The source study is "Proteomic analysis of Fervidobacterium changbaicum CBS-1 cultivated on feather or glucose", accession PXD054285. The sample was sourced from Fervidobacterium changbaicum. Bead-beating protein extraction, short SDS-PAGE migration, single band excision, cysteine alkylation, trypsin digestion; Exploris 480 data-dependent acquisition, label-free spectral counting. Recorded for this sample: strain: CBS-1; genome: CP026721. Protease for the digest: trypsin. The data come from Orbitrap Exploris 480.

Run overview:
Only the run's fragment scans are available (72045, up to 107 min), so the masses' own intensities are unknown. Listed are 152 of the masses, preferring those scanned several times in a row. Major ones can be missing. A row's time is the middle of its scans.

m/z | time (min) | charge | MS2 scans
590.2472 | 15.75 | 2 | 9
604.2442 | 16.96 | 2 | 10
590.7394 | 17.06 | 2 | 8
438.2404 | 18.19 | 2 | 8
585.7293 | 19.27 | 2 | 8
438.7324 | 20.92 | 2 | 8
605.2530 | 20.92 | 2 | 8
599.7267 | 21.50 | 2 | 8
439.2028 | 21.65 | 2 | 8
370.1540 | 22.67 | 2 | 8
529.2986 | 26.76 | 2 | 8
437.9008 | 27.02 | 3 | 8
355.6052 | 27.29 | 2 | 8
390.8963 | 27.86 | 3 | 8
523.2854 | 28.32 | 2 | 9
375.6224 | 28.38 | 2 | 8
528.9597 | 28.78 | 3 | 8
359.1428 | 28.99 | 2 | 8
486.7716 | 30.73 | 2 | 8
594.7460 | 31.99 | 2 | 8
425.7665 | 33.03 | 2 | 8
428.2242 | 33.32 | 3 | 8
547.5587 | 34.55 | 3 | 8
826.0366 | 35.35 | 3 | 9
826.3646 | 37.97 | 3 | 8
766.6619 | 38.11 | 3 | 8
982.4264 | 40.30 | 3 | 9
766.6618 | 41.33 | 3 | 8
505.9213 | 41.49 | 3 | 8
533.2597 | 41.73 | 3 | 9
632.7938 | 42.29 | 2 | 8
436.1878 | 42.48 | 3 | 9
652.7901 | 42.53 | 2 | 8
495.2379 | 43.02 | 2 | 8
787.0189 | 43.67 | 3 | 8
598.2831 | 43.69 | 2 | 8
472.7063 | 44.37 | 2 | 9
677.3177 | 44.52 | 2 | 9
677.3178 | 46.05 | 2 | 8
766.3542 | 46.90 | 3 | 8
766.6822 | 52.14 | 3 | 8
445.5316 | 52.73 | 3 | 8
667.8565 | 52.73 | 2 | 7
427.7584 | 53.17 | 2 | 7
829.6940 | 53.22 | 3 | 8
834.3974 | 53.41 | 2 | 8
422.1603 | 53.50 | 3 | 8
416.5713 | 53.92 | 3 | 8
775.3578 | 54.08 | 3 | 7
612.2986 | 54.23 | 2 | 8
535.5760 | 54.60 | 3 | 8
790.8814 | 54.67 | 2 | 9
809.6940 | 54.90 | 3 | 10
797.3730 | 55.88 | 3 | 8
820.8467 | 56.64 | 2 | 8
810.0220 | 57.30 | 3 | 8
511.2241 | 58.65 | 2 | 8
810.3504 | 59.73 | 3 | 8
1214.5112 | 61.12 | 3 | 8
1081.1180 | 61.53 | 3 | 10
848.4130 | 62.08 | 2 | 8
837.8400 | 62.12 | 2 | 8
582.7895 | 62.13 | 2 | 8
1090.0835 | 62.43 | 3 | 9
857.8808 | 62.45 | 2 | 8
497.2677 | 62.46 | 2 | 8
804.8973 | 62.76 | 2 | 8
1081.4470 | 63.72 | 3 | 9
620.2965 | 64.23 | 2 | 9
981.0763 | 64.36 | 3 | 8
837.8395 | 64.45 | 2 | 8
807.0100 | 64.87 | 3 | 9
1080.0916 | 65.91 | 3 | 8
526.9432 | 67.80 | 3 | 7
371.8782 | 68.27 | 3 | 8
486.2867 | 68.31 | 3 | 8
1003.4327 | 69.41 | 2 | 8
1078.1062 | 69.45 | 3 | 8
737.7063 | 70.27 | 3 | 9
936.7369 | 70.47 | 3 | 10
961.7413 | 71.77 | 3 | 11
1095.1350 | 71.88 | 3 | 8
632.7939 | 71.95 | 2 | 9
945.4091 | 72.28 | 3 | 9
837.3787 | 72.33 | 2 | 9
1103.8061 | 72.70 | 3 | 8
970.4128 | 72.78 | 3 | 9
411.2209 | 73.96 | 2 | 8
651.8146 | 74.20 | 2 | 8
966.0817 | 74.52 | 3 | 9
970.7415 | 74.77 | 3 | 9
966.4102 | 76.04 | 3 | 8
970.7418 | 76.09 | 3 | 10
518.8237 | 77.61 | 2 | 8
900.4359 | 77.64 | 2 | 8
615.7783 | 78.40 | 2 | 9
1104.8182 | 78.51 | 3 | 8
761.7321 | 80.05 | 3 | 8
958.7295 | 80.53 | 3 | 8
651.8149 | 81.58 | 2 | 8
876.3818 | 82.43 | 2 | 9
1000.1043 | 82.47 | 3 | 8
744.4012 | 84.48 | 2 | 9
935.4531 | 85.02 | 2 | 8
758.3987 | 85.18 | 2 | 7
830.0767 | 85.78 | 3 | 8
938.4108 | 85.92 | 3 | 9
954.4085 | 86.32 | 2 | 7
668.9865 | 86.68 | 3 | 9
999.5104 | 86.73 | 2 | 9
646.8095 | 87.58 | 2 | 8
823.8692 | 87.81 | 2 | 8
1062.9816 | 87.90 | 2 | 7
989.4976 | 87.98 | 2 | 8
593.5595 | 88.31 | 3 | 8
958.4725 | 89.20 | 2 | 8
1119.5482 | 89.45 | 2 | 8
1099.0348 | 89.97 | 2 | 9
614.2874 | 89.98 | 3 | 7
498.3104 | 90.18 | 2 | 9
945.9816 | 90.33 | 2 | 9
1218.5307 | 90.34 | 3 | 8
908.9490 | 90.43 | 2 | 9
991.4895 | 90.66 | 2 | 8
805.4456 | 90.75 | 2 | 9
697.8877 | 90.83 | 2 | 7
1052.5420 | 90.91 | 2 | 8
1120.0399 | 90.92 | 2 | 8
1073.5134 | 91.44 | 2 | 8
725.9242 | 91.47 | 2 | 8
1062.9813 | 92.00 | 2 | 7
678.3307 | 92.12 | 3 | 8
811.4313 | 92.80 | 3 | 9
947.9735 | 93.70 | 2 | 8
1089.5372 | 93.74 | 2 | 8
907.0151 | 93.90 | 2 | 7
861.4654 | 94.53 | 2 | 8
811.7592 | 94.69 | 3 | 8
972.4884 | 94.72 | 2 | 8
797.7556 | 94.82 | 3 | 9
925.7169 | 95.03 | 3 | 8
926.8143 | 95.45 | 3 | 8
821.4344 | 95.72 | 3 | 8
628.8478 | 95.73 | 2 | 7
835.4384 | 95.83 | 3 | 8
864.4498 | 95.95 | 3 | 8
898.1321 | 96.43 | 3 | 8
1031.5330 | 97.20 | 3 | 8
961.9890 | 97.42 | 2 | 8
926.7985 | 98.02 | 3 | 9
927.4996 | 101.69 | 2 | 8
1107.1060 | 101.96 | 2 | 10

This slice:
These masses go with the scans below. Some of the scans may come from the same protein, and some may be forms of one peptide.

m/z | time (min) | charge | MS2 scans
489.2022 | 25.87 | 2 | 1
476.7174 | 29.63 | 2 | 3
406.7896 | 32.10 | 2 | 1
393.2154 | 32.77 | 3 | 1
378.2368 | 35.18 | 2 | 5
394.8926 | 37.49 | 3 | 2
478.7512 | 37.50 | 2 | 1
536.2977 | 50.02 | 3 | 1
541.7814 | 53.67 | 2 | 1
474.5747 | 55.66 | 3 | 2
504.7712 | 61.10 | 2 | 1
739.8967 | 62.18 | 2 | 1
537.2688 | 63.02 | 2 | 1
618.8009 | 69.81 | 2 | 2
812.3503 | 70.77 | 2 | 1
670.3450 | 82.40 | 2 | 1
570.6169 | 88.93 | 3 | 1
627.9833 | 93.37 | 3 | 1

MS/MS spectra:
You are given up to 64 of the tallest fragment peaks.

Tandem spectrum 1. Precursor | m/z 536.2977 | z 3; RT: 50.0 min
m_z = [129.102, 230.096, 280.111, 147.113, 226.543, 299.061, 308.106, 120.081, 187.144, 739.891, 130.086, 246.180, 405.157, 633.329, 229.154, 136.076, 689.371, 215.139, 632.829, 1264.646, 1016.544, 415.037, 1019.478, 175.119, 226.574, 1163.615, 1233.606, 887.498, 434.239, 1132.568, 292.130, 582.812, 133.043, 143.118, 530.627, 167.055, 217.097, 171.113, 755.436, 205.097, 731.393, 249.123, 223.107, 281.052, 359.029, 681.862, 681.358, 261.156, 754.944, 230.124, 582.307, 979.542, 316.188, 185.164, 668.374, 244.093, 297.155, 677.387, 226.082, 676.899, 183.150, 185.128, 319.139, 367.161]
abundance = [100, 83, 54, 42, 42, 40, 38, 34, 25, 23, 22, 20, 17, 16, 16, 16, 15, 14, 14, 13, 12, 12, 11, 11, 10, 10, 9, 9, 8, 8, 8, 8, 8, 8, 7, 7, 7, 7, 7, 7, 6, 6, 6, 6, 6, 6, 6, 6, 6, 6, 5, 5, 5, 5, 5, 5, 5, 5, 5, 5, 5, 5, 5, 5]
Peptide matches:
* KTLTFEELRNEVK [99%]
Fragment matches: {"120.08": "Imm-F", "129.10": "y1-18", "130.09": "y1-17", "147.11": "y1", "229.15": "y2-17", "246.18": "y2", "316.19": "internal TLT", "530.63": "precursor-17^3", "582.31": "y9^2", "582.81": "y9^2+i", "632.83": "y10^2", "633.33": "y10^2+i", "681.36": "b11^2", "681.86": "b11^2+i", "689.37": "y11^2", "731.39": "y12-17^2", "739.89": "y12^2", "887.50": "y7", "1016.54": "y8", "1163.62": "y9", "1264.65": "y10"}

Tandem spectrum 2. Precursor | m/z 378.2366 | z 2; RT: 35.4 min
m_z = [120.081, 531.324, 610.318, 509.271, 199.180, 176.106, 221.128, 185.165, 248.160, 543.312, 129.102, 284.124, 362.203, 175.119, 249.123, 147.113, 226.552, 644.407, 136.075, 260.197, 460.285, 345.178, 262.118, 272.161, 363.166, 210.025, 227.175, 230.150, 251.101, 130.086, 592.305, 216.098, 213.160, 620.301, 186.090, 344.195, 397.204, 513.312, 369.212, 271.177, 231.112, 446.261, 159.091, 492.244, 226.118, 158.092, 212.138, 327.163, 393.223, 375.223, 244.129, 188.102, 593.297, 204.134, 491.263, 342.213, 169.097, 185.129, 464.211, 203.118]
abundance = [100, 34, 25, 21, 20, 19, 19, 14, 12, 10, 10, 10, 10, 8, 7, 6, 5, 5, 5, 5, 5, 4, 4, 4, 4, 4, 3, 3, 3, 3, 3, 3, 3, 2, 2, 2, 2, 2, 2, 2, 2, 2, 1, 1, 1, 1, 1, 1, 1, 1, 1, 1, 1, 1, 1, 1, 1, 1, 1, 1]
Peptide matches:
* VLPADLK [80%]
* something else [20%]
Fragment matches: {"129.10": "y1-18", "130.09": "y1-17", "147.11": "y1", "185.17": "a2", "213.16": "b2", "260.20": "y2", "272.16": "y5^2", "375.22": "y3", "446.26": "y4", "543.31": "y5"}

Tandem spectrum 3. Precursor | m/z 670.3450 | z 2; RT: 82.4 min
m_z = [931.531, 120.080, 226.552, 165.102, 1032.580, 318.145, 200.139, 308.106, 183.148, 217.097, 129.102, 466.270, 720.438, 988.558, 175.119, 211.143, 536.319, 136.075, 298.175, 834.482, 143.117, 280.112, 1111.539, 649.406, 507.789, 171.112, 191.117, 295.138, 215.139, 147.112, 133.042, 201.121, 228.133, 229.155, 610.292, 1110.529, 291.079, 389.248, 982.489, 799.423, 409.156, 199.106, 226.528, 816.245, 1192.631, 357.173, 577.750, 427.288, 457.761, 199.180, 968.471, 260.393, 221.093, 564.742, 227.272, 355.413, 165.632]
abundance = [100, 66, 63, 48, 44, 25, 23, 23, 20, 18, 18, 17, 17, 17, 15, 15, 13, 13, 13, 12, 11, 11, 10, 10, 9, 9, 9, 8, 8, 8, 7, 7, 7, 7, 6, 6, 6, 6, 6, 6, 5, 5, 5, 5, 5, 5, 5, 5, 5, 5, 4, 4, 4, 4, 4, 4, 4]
Peptide matches:
* FC[Carbamidomethyl]TPNALFTLR [99%]
Fragment matches: {"120.08": "Imm-F", "133.04": "Imm-C(cam)", "171.11": "internal TP-28", "175.12": "y1", "199.11": "internal TP", "215.14": "internal TL", "280.11": "a2", "308.11": "b2", "389.25": "y3", "409.16": "b3", "457.76": "y8-17^2", "466.27": "y8^2", "507.79": "y9-18^2", "536.32": "y4", "649.41": "y5", "720.44": "y6", "834.48": "y7", "931.53": "y8", "1032.58": "y9", "1192.63": "y10"}

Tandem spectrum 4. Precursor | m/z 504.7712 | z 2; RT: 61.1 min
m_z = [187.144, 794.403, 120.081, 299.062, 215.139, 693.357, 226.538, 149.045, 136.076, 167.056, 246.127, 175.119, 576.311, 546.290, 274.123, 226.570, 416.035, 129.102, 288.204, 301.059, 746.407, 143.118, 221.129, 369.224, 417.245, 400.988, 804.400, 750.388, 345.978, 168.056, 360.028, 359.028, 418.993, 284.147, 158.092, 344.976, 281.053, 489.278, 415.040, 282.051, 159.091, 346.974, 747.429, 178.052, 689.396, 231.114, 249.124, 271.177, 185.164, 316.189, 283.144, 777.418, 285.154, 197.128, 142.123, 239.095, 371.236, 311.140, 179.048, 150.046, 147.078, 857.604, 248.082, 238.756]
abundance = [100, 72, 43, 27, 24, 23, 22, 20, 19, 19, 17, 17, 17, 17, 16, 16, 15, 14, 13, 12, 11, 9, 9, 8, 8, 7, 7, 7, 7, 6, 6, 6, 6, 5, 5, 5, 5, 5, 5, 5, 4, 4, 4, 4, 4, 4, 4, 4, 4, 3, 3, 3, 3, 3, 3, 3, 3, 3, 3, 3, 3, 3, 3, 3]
Peptide matches:
* TLTFEELR [99%]
Fragment matches: {"120.08": "Imm-F", "158.09": "y1-17", "175.12": "y1", "187.14": "a2", "197.13": "b2-18", "215.14": "b2", "221.13": "internal TF-28", "231.11": "internal TF-18", "249.12": "internal TF", "271.18": "y2-17", "288.20": "y2", "316.19": "b3", "417.25": "y3", "546.29": "y4", "693.36": "y5", "794.40": "y6"}

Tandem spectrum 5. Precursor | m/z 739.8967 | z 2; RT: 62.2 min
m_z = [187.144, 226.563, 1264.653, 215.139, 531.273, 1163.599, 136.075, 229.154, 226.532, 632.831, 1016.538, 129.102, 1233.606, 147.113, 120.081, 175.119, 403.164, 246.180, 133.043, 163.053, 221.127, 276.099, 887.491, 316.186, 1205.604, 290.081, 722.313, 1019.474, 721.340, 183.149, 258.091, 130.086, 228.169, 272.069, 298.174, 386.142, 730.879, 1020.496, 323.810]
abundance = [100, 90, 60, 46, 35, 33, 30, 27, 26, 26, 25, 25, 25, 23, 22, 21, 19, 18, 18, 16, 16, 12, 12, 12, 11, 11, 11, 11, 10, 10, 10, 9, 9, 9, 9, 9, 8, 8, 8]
Against scan 1, the neutral mass is about 128.09 Da lighter. The peaks in common include scan 1's y1, y2, y7, y8, y9, y10 and y10^2.
Peptide matches:
* TLTFEELRNEVK [99%]
Fragment matches: {"120.08": "Imm-F", "129.10": "y1-18", "130.09": "y1-17", "147.11": "y1", "187.14": "a2", "215.14": "b2", "228.17": "y2-18", "229.15": "y2-17", "246.18": "y2", "298.17": "b3-18", "316.19": "b3", "632.83": "y10^2", "721.34": "b6", "887.49": "y7", "1016.54": "y8", "1163.60": "y9", "1233.61": "b10", "1264.65": "y10"}

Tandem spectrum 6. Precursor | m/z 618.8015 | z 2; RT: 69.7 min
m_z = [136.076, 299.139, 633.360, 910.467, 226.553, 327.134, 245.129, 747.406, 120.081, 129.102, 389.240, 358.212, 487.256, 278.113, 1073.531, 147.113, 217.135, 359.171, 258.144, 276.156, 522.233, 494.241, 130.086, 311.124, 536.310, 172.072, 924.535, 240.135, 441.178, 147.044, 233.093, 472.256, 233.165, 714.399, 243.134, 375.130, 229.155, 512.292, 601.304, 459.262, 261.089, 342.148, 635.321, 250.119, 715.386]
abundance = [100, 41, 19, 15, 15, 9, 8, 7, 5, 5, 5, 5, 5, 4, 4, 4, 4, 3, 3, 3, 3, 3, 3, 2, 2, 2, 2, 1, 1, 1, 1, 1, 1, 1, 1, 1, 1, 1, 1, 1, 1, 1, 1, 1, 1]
Peptide matches:
* YYYNPFIEK [99%]
Fragment matches: {"120.08": "Imm-F", "129.10": "y1-18", "130.09": "y1-17", "136.08": "Imm-Y", "147.11": "y1", "217.14": "internal PF-28", "243.13": "internal IE", "245.13": "internal PF", "250.12": "internal YN-28", "258.14": "y2-18", "276.16": "y2", "278.11": "internal YN", "299.14": "a2", "327.13": "b2", "358.21": "internal PFI", "359.17": "internal NPF", "389.24": "y3", "441.18": "internal YYN", "472.26": "internal NPFI", "487.26": "internal PFIE", "522.23": "internal YNPF", "536.31": "y4", "633.36": "y5", "747.41": "y6", "910.47": "y7", "1073.53": "y8"}

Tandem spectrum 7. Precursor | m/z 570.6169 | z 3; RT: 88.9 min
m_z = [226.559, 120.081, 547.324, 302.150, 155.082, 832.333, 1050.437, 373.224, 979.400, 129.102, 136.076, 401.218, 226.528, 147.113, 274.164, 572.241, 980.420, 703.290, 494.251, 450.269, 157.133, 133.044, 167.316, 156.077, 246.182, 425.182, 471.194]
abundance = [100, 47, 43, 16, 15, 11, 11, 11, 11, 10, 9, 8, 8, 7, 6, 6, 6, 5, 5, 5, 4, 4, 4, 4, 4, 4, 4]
Peptide matches:
* TGEHFMEFAIPGFVK [99%]
Fragment matches: {"120.08": "Imm-F", "129.10": "y1-18", "147.11": "y1", "155.08": "internal PG", "246.18": "y2", "274.16": "y5^2", "302.15": "internal PGF", "401.22": "internal PGFV", "425.18": "b4", "450.27": "y4", "547.32": "y5", "572.24": "b5", "703.29": "b6", "832.33": "b7", "979.40": "b8", "1050.44": "b9"}

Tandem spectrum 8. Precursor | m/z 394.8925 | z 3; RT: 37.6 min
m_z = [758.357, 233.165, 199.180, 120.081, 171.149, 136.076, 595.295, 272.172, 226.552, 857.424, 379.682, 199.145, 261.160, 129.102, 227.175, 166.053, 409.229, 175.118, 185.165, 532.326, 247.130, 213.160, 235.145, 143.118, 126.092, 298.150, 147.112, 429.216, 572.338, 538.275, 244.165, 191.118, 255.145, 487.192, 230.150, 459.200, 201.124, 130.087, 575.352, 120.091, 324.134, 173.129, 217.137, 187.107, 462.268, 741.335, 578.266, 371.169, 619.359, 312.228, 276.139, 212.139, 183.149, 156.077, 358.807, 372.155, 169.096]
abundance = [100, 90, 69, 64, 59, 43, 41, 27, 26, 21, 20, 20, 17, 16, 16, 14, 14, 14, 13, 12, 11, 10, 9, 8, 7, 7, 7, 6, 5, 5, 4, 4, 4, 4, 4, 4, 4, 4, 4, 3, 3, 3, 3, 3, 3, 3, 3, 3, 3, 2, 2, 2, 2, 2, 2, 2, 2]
Peptide matches:
* LIVVYGEHPR [99%]
Fragment matches: {"136.08": "Imm-Y", "171.15": "internal VV-28", "175.12": "y1", "185.17": "internal IV-28", "199.15": "internal VV", "199.18": "a2", "213.16": "internal IV", "227.18": "b2", "255.15": "y2-17", "272.17": "y2", "298.15": "y5^2", "312.23": "internal IVV", "371.17": "y6-17^2", "379.68": "y6^2", "409.23": "y3", "429.22": "y7^2", "487.19": "internal YGEH", "538.28": "y4", "578.27": "y5-17", "595.30": "y5", "741.34": "y6-17", "758.36": "y6", "857.42": "y7"}

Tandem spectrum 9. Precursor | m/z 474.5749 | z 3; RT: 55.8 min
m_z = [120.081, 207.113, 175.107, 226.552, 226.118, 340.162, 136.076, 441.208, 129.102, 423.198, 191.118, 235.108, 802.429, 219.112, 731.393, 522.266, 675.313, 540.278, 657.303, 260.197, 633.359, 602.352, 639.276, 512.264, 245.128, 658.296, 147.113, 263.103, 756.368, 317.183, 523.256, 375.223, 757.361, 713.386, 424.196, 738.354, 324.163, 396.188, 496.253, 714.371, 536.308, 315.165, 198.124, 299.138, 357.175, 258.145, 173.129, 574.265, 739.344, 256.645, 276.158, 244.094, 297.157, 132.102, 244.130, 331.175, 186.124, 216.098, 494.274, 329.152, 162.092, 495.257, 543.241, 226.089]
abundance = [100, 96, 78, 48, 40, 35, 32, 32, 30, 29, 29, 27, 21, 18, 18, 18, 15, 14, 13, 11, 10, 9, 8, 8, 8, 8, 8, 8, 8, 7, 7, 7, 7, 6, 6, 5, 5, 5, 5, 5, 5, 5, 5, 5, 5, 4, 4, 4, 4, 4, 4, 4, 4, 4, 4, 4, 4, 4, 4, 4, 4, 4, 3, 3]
Relative to scan 6, the neutral mass is about 185.11 Da heavier. Shared peaks include scan 6's y1, y2, y4 and y5.
Peptide matches:
* GKYYYNPFIEK [99%]
Fragment matches: {"120.08": "Imm-F", "129.10": "y1-18", "136.08": "Imm-Y", "147.11": "y1", "186.12": "b2", "258.15": "y2-18", "276.16": "y2", "317.18": "y5^2", "329.15": "b5-18^2", "331.18": "b3-18", "536.31": "y4", "633.36": "y5", "657.30": "b5-18", "675.31": "b5"}

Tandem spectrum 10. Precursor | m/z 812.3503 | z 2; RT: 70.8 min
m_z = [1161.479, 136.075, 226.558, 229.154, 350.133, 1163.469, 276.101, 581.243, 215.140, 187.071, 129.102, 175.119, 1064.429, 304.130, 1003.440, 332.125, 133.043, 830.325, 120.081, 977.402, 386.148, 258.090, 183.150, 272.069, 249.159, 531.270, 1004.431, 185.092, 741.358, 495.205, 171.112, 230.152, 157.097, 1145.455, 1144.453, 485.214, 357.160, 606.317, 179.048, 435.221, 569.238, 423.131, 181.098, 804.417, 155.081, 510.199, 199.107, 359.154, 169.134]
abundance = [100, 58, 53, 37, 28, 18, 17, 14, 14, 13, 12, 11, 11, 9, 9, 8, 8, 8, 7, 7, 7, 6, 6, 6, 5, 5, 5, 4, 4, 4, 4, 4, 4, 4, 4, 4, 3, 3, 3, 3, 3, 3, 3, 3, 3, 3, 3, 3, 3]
Peptide matches:
* EGYIPSFC[Carbamidomethyl]TAC[Carbamidomethyl]YR [99%]
Fragment matches: {"120.08": "Imm-F", "133.04": "Imm-C(cam)", "136.08": "Imm-Y", "157.10": "internal PS-28", "175.12": "y1", "185.09": "internal PS", "187.07": "b2", "332.13": "b3-18", "350.13": "b3", "581.24": "y9^2", "830.33": "y6", "977.40": "y7", "1064.43": "y8", "1144.45": "y9-17", "1145.46": "y9-17+i", "1161.48": "y9"}

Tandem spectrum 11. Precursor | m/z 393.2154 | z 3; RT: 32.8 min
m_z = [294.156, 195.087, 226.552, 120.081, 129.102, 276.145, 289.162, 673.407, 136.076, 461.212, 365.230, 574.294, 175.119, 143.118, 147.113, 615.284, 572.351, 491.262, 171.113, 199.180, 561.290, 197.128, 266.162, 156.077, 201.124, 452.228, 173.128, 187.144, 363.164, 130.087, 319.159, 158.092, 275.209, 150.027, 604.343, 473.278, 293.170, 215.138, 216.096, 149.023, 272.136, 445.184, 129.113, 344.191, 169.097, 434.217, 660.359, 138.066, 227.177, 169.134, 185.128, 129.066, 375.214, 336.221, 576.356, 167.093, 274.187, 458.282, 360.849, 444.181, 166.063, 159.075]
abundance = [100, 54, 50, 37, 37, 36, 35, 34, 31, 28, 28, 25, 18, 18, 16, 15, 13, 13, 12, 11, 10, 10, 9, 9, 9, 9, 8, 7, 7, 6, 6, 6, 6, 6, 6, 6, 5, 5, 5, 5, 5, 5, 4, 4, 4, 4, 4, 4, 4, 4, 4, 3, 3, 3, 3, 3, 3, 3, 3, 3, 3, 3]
Peptide matches:
* KSQFILGDNR [99%]
Fragment matches: {"120.08": "Imm-F", "129.11": "Imm-R", "158.09": "y1-17", "175.12": "y1", "272.14": "y2-17", "289.16": "y2", "344.19": "b3", "363.16": "internal SQF", "444.18": "y4-17", "461.21": "y4", "491.26": "b4", "574.29": "y5", "604.34": "b5"}

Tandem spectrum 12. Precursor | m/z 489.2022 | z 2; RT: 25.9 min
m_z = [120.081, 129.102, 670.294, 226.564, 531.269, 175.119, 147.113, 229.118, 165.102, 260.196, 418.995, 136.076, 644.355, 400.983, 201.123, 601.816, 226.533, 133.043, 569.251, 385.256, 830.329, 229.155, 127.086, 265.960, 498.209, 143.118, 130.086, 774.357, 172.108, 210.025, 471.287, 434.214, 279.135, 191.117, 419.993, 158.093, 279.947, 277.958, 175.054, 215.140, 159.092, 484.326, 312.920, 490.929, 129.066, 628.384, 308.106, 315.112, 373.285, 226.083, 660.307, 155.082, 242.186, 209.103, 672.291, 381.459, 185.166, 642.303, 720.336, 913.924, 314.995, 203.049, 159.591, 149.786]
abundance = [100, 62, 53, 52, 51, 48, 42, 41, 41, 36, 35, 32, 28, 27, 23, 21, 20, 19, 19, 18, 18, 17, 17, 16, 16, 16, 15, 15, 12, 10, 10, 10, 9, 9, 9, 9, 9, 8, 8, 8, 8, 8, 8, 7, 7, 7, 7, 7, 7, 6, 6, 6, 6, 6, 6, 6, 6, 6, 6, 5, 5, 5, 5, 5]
Peptide matches:
* FC[Carbamidomethyl]TAC[Carbamidomethyl]YR [98%]
Fragment matches: {"120.08": "Imm-F", "133.04": "Imm-C(cam)", "136.08": "Imm-Y", "158.09": "y1-17", "175.12": "y1", "308.11": "b2", "498.21": "y3", "569.25": "y4", "670.29": "y5", "830.33": "y6"}

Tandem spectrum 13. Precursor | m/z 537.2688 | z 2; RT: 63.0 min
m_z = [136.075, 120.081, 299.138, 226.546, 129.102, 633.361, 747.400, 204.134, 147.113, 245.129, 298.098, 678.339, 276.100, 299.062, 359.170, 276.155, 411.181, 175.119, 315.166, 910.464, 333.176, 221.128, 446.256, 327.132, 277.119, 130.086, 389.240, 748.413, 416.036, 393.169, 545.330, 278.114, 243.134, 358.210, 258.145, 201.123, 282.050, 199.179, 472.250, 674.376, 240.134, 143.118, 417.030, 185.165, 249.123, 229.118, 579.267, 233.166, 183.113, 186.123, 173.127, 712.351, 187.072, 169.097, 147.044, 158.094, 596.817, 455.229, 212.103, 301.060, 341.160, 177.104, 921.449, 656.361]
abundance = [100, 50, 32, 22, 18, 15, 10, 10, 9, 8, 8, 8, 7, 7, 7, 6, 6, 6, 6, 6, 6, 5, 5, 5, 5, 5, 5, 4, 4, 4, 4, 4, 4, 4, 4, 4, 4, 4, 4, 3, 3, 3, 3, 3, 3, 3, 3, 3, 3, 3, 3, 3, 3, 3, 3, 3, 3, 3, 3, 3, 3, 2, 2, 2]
Against scan 6, this peptide measures about 163.07 Da lighter. Shared peaks include scan 6's b2, y1, y2, y3, y5, y6 and y7.
Peptide matches:
* YYNPFIEK [99%]
Fragment matches: {"120.08": "Imm-F", "129.10": "y1-18", "130.09": "y1-17", "136.08": "Imm-Y", "147.11": "y1", "212.10": "internal NP", "243.13": "internal IE", "245.13": "internal PF", "258.15": "y2-18", "276.16": "y2", "278.11": "internal YN", "299.14": "a2", "327.13": "b2", "358.21": "internal PFI", "359.17": "internal NPF", "389.24": "y3", "633.36": "y5", "747.40": "y6", "910.46": "y7"}

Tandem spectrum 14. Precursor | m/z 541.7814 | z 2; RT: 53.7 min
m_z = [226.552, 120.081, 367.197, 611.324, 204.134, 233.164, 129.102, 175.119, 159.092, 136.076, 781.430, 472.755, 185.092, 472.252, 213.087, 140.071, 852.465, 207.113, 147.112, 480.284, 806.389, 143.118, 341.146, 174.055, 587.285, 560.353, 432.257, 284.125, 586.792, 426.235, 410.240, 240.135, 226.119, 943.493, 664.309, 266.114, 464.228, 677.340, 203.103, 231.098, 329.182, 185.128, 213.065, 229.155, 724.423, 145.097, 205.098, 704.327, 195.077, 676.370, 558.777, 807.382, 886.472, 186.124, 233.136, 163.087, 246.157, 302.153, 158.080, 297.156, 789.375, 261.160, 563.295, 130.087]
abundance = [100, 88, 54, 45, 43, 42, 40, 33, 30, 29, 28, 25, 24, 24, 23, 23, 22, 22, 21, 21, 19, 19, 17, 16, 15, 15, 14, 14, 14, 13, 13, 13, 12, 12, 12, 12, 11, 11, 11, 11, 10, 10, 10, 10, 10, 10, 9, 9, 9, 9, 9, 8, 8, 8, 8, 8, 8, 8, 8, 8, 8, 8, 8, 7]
Peptide matches:
* ETAGIMLYGK [99%]
Fragment matches: {"129.10": "y1-18", "130.09": "y1-17", "136.08": "Imm-Y", "147.11": "y1", "186.12": "y2-18", "203.10": "a2", "204.13": "y2", "213.09": "b2-18", "231.10": "b2", "284.13": "b3-18", "302.15": "internal GIM", "341.15": "b4-18", "367.20": "y3", "480.28": "y4", "611.32": "y5", "781.43": "y7", "852.47": "y8"}

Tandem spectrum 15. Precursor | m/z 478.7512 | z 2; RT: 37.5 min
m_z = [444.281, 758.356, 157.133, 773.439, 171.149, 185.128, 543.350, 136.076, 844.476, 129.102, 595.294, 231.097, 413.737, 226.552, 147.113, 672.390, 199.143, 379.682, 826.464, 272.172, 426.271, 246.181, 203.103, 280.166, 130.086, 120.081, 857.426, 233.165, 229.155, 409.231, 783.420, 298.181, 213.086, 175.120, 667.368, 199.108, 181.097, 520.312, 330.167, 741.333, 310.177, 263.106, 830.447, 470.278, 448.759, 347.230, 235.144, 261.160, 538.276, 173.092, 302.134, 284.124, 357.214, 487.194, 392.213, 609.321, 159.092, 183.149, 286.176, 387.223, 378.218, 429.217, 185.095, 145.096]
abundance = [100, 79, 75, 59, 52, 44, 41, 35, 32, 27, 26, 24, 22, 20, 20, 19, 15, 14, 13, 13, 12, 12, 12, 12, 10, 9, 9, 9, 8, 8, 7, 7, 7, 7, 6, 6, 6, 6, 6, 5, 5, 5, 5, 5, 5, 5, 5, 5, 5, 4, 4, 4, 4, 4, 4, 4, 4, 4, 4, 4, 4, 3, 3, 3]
Against scan 8, this peptide measures about 226.17 Da lighter. Recurring here: scan 8's y2, y3, y4, y5, y6, y6^2, y7 and y7^2.
Peptide matches:
* VVYGEHPR [99%]
Fragment matches: {"136.08": "Imm-Y", "171.15": "a2", "175.12": "y1", "199.14": "b2", "272.17": "y2", "379.68": "y6^2", "409.23": "y3", "429.22": "y7^2", "487.19": "internal YGEH", "538.28": "y4", "595.29": "y5", "741.33": "y6-17", "758.36": "y6", "857.43": "y7"}

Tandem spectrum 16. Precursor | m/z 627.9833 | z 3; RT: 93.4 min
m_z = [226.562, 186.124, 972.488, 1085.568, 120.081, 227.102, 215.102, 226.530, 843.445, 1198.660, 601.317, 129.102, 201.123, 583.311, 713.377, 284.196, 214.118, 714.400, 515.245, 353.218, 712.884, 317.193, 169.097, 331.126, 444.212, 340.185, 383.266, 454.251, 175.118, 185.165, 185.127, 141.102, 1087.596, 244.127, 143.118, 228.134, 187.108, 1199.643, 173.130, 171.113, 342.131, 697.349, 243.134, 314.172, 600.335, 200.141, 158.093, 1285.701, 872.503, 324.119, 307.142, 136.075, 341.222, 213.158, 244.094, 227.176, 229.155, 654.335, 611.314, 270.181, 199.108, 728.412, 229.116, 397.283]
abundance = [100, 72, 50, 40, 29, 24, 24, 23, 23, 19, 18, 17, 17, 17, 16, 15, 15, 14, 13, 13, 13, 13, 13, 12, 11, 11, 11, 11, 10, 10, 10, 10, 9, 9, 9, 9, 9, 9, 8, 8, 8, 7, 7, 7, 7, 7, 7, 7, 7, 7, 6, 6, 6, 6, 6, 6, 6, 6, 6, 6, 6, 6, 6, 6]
Peptide matches:
* NVEDPELLEEIFHAAR [99%]
Fragment matches: {"120.08": "Imm-F", "158.09": "y1-17", "175.12": "y1", "186.12": "a2", "214.12": "b2", "317.19": "y3", "324.12": "internal EDP-18", "340.19": "internal PEL", "342.13": "internal EDP", "454.25": "y4", "601.32": "y5", "712.88": "y12^2", "714.40": "y6", "843.45": "y7", "972.49": "y8", "1085.57": "y9", "1198.66": "y10"}

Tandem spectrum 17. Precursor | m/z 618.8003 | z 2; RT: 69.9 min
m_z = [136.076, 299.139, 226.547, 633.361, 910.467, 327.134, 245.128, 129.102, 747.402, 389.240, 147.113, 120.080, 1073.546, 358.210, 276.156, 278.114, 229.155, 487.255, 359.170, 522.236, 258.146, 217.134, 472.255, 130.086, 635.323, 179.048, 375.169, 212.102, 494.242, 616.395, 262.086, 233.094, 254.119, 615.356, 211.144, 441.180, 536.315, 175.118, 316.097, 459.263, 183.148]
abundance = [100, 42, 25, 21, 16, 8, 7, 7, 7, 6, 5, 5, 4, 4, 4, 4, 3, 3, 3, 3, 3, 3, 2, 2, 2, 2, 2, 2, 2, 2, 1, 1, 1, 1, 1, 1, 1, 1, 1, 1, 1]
The same precursor as scan 6 and at about the same time. The peaks in common include scan 6's b2, y1, y2, y3, y5, y6 and y7.
Peptide matches:
* YYYNPFIEK [99%]
Fragment matches: {"120.08": "Imm-F", "129.10": "y1-18", "130.09": "y1-17", "136.08": "Imm-Y", "147.11": "y1", "212.10": "internal NP", "217.13": "internal PF-28", "245.13": "internal PF", "258.15": "y2-18", "276.16": "y2", "278.11": "internal YN", "299.14": "a2", "327.13": "b2", "358.21": "internal PFI", "359.17": "internal NPF", "375.17": "internal YNP", "389.24": "y3", "441.18": "internal YYN", "472.26": "internal NPFI", "487.26": "internal PFIE", "522.24": "internal YNPF", "615.36": "y5-18", "633.36": "y5", "747.40": "y6", "910.47": "y7"}

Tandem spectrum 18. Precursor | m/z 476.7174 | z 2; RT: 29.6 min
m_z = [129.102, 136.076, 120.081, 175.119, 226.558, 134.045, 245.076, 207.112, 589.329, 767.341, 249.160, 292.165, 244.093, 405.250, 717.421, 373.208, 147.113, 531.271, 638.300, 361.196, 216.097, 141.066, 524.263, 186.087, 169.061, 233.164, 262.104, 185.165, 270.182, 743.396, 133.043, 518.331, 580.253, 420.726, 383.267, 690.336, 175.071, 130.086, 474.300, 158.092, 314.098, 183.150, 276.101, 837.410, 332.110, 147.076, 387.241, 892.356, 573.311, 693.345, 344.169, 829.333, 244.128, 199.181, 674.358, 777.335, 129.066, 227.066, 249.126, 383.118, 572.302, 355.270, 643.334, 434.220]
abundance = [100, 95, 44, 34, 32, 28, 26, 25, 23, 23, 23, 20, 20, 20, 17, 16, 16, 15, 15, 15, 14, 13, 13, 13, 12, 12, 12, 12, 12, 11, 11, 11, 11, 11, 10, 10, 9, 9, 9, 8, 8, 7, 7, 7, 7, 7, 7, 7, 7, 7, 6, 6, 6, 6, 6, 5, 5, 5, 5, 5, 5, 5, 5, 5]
Peptide matches:
* ANENYWR [99%]
Fragment matches: {"136.08": "Imm-Y", "158.09": "a2", "169.06": "b2-17", "175.12": "y1", "186.09": "b2", "344.17": "y2-17", "361.20": "y2", "524.26": "y3", "638.30": "y4", "767.34": "y5"}

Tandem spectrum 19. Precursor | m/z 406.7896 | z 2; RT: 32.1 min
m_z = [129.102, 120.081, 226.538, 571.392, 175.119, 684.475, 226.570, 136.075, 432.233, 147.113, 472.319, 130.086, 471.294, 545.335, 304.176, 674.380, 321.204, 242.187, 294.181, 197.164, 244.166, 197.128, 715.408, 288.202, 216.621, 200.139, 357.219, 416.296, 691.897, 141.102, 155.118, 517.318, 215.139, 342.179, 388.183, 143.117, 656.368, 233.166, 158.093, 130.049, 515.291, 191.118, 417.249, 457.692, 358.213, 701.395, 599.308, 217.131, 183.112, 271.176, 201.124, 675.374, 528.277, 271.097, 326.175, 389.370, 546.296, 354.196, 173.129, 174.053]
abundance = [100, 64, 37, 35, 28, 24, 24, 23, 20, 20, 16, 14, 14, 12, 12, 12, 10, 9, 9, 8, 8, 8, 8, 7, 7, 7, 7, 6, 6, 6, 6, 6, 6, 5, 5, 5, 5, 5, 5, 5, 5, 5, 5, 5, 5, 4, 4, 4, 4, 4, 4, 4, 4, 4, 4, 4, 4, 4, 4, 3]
Peptide matches:
* KLVAIIR [95%]
Fragment matches: {"158.09": "y1-17", "175.12": "y1", "242.19": "b2", "271.18": "y2-17", "288.20": "y2", "472.32": "y4", "571.39": "y5", "684.48": "y6"}

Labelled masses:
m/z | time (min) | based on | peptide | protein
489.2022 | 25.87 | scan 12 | FC[Carbamidomethyl]TAC[Carbamidomethyl]YR | [FeFe] hydrogenase H-cluster radical SAM maturase HydG (A0ABX5QU18)
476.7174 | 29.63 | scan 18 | ANENYWR | -
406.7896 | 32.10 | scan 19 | KLVAIIR | [FeFe] hydrogenase H-cluster radical SAM maturase HydG (A0ABX5QU18)
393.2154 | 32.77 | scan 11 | KSQFILGDNR | [FeFe] hydrogenase H-cluster radical SAM maturase HydG (A0ABX5QU18)
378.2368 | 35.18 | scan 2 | VLPADLK (uncertain) | Nucleotide-binding protein (A0ABX5QSW8), if the peptide is right
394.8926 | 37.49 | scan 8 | LIVVYGEHPR | [FeFe] hydrogenase H-cluster radical SAM maturase HydG (A0ABX5QU18)
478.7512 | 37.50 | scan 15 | VVYGEHPR | [FeFe] hydrogenase H-cluster radical SAM maturase HydG (A0ABX5QU18)
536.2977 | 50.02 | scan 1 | KTLTFEELRNEVK | [FeFe] hydrogenase H-cluster radical SAM maturase HydG (A0ABX5QU18)
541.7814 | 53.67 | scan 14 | ETAGIMLYGK | Nucleotide-binding protein (A0ABX5QSW8)
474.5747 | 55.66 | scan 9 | GKYYYNPFIEK | D-lysine 5,6-aminomutase subunit alpha (A0ABX5QUD7)
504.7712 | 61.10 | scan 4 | TLTFEELR | [FeFe] hydrogenase H-cluster radical SAM maturase HydG (A0ABX5QU18)
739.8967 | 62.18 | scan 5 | TLTFEELRNEVK | [FeFe] hydrogenase H-cluster radical SAM maturase HydG (A0ABX5QU18)
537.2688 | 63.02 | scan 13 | YYNPFIEK | D-lysine 5,6-aminomutase subunit alpha (A0ABX5QUD7)
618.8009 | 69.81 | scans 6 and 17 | YYYNPFIEK | D-lysine 5,6-aminomutase subunit alpha (A0ABX5QUD7)
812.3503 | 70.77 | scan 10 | EGYIPSFC[Carbamidomethyl]TAC[Carbamidomethyl]YR | [FeFe] hydrogenase H-cluster radical SAM maturase HydG (A0ABX5QU18)
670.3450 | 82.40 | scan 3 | FC[Carbamidomethyl]TPNALFTLR | [FeFe] hydrogenase H-cluster radical SAM maturase HydG (A0ABX5QU18)
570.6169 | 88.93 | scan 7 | TGEHFMEFAIPGFVK | [FeFe] hydrogenase H-cluster radical SAM maturase HydG (A0ABX5QU18)
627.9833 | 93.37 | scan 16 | NVEDPELLEEIFHAAR | [FeFe] hydrogenase H-cluster radical SAM maturase HydG (A0ABX5QU18)

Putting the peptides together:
- Scans 1, 3, 4, 5, 7, 8, 10, 11, 12, 15, 16 and 19: 12 peptides of [FeFe] hydrogenase H-cluster radical SAM maturase HydG (CBS1_09590, A0ABX5QU18). These scans cover residues 58-73, 115-127, 137-146, 301-307, 358-367, 379-391, 395-409 and 411-421 of its 469 residues.
- Scans 6, 9, 13 and 17: 3 peptides of D-lysine 5,6-aminomutase subunit alpha (CBS1_00010, A0ABX5QUD7). These scans cover residues 505-515 of its 522 residues.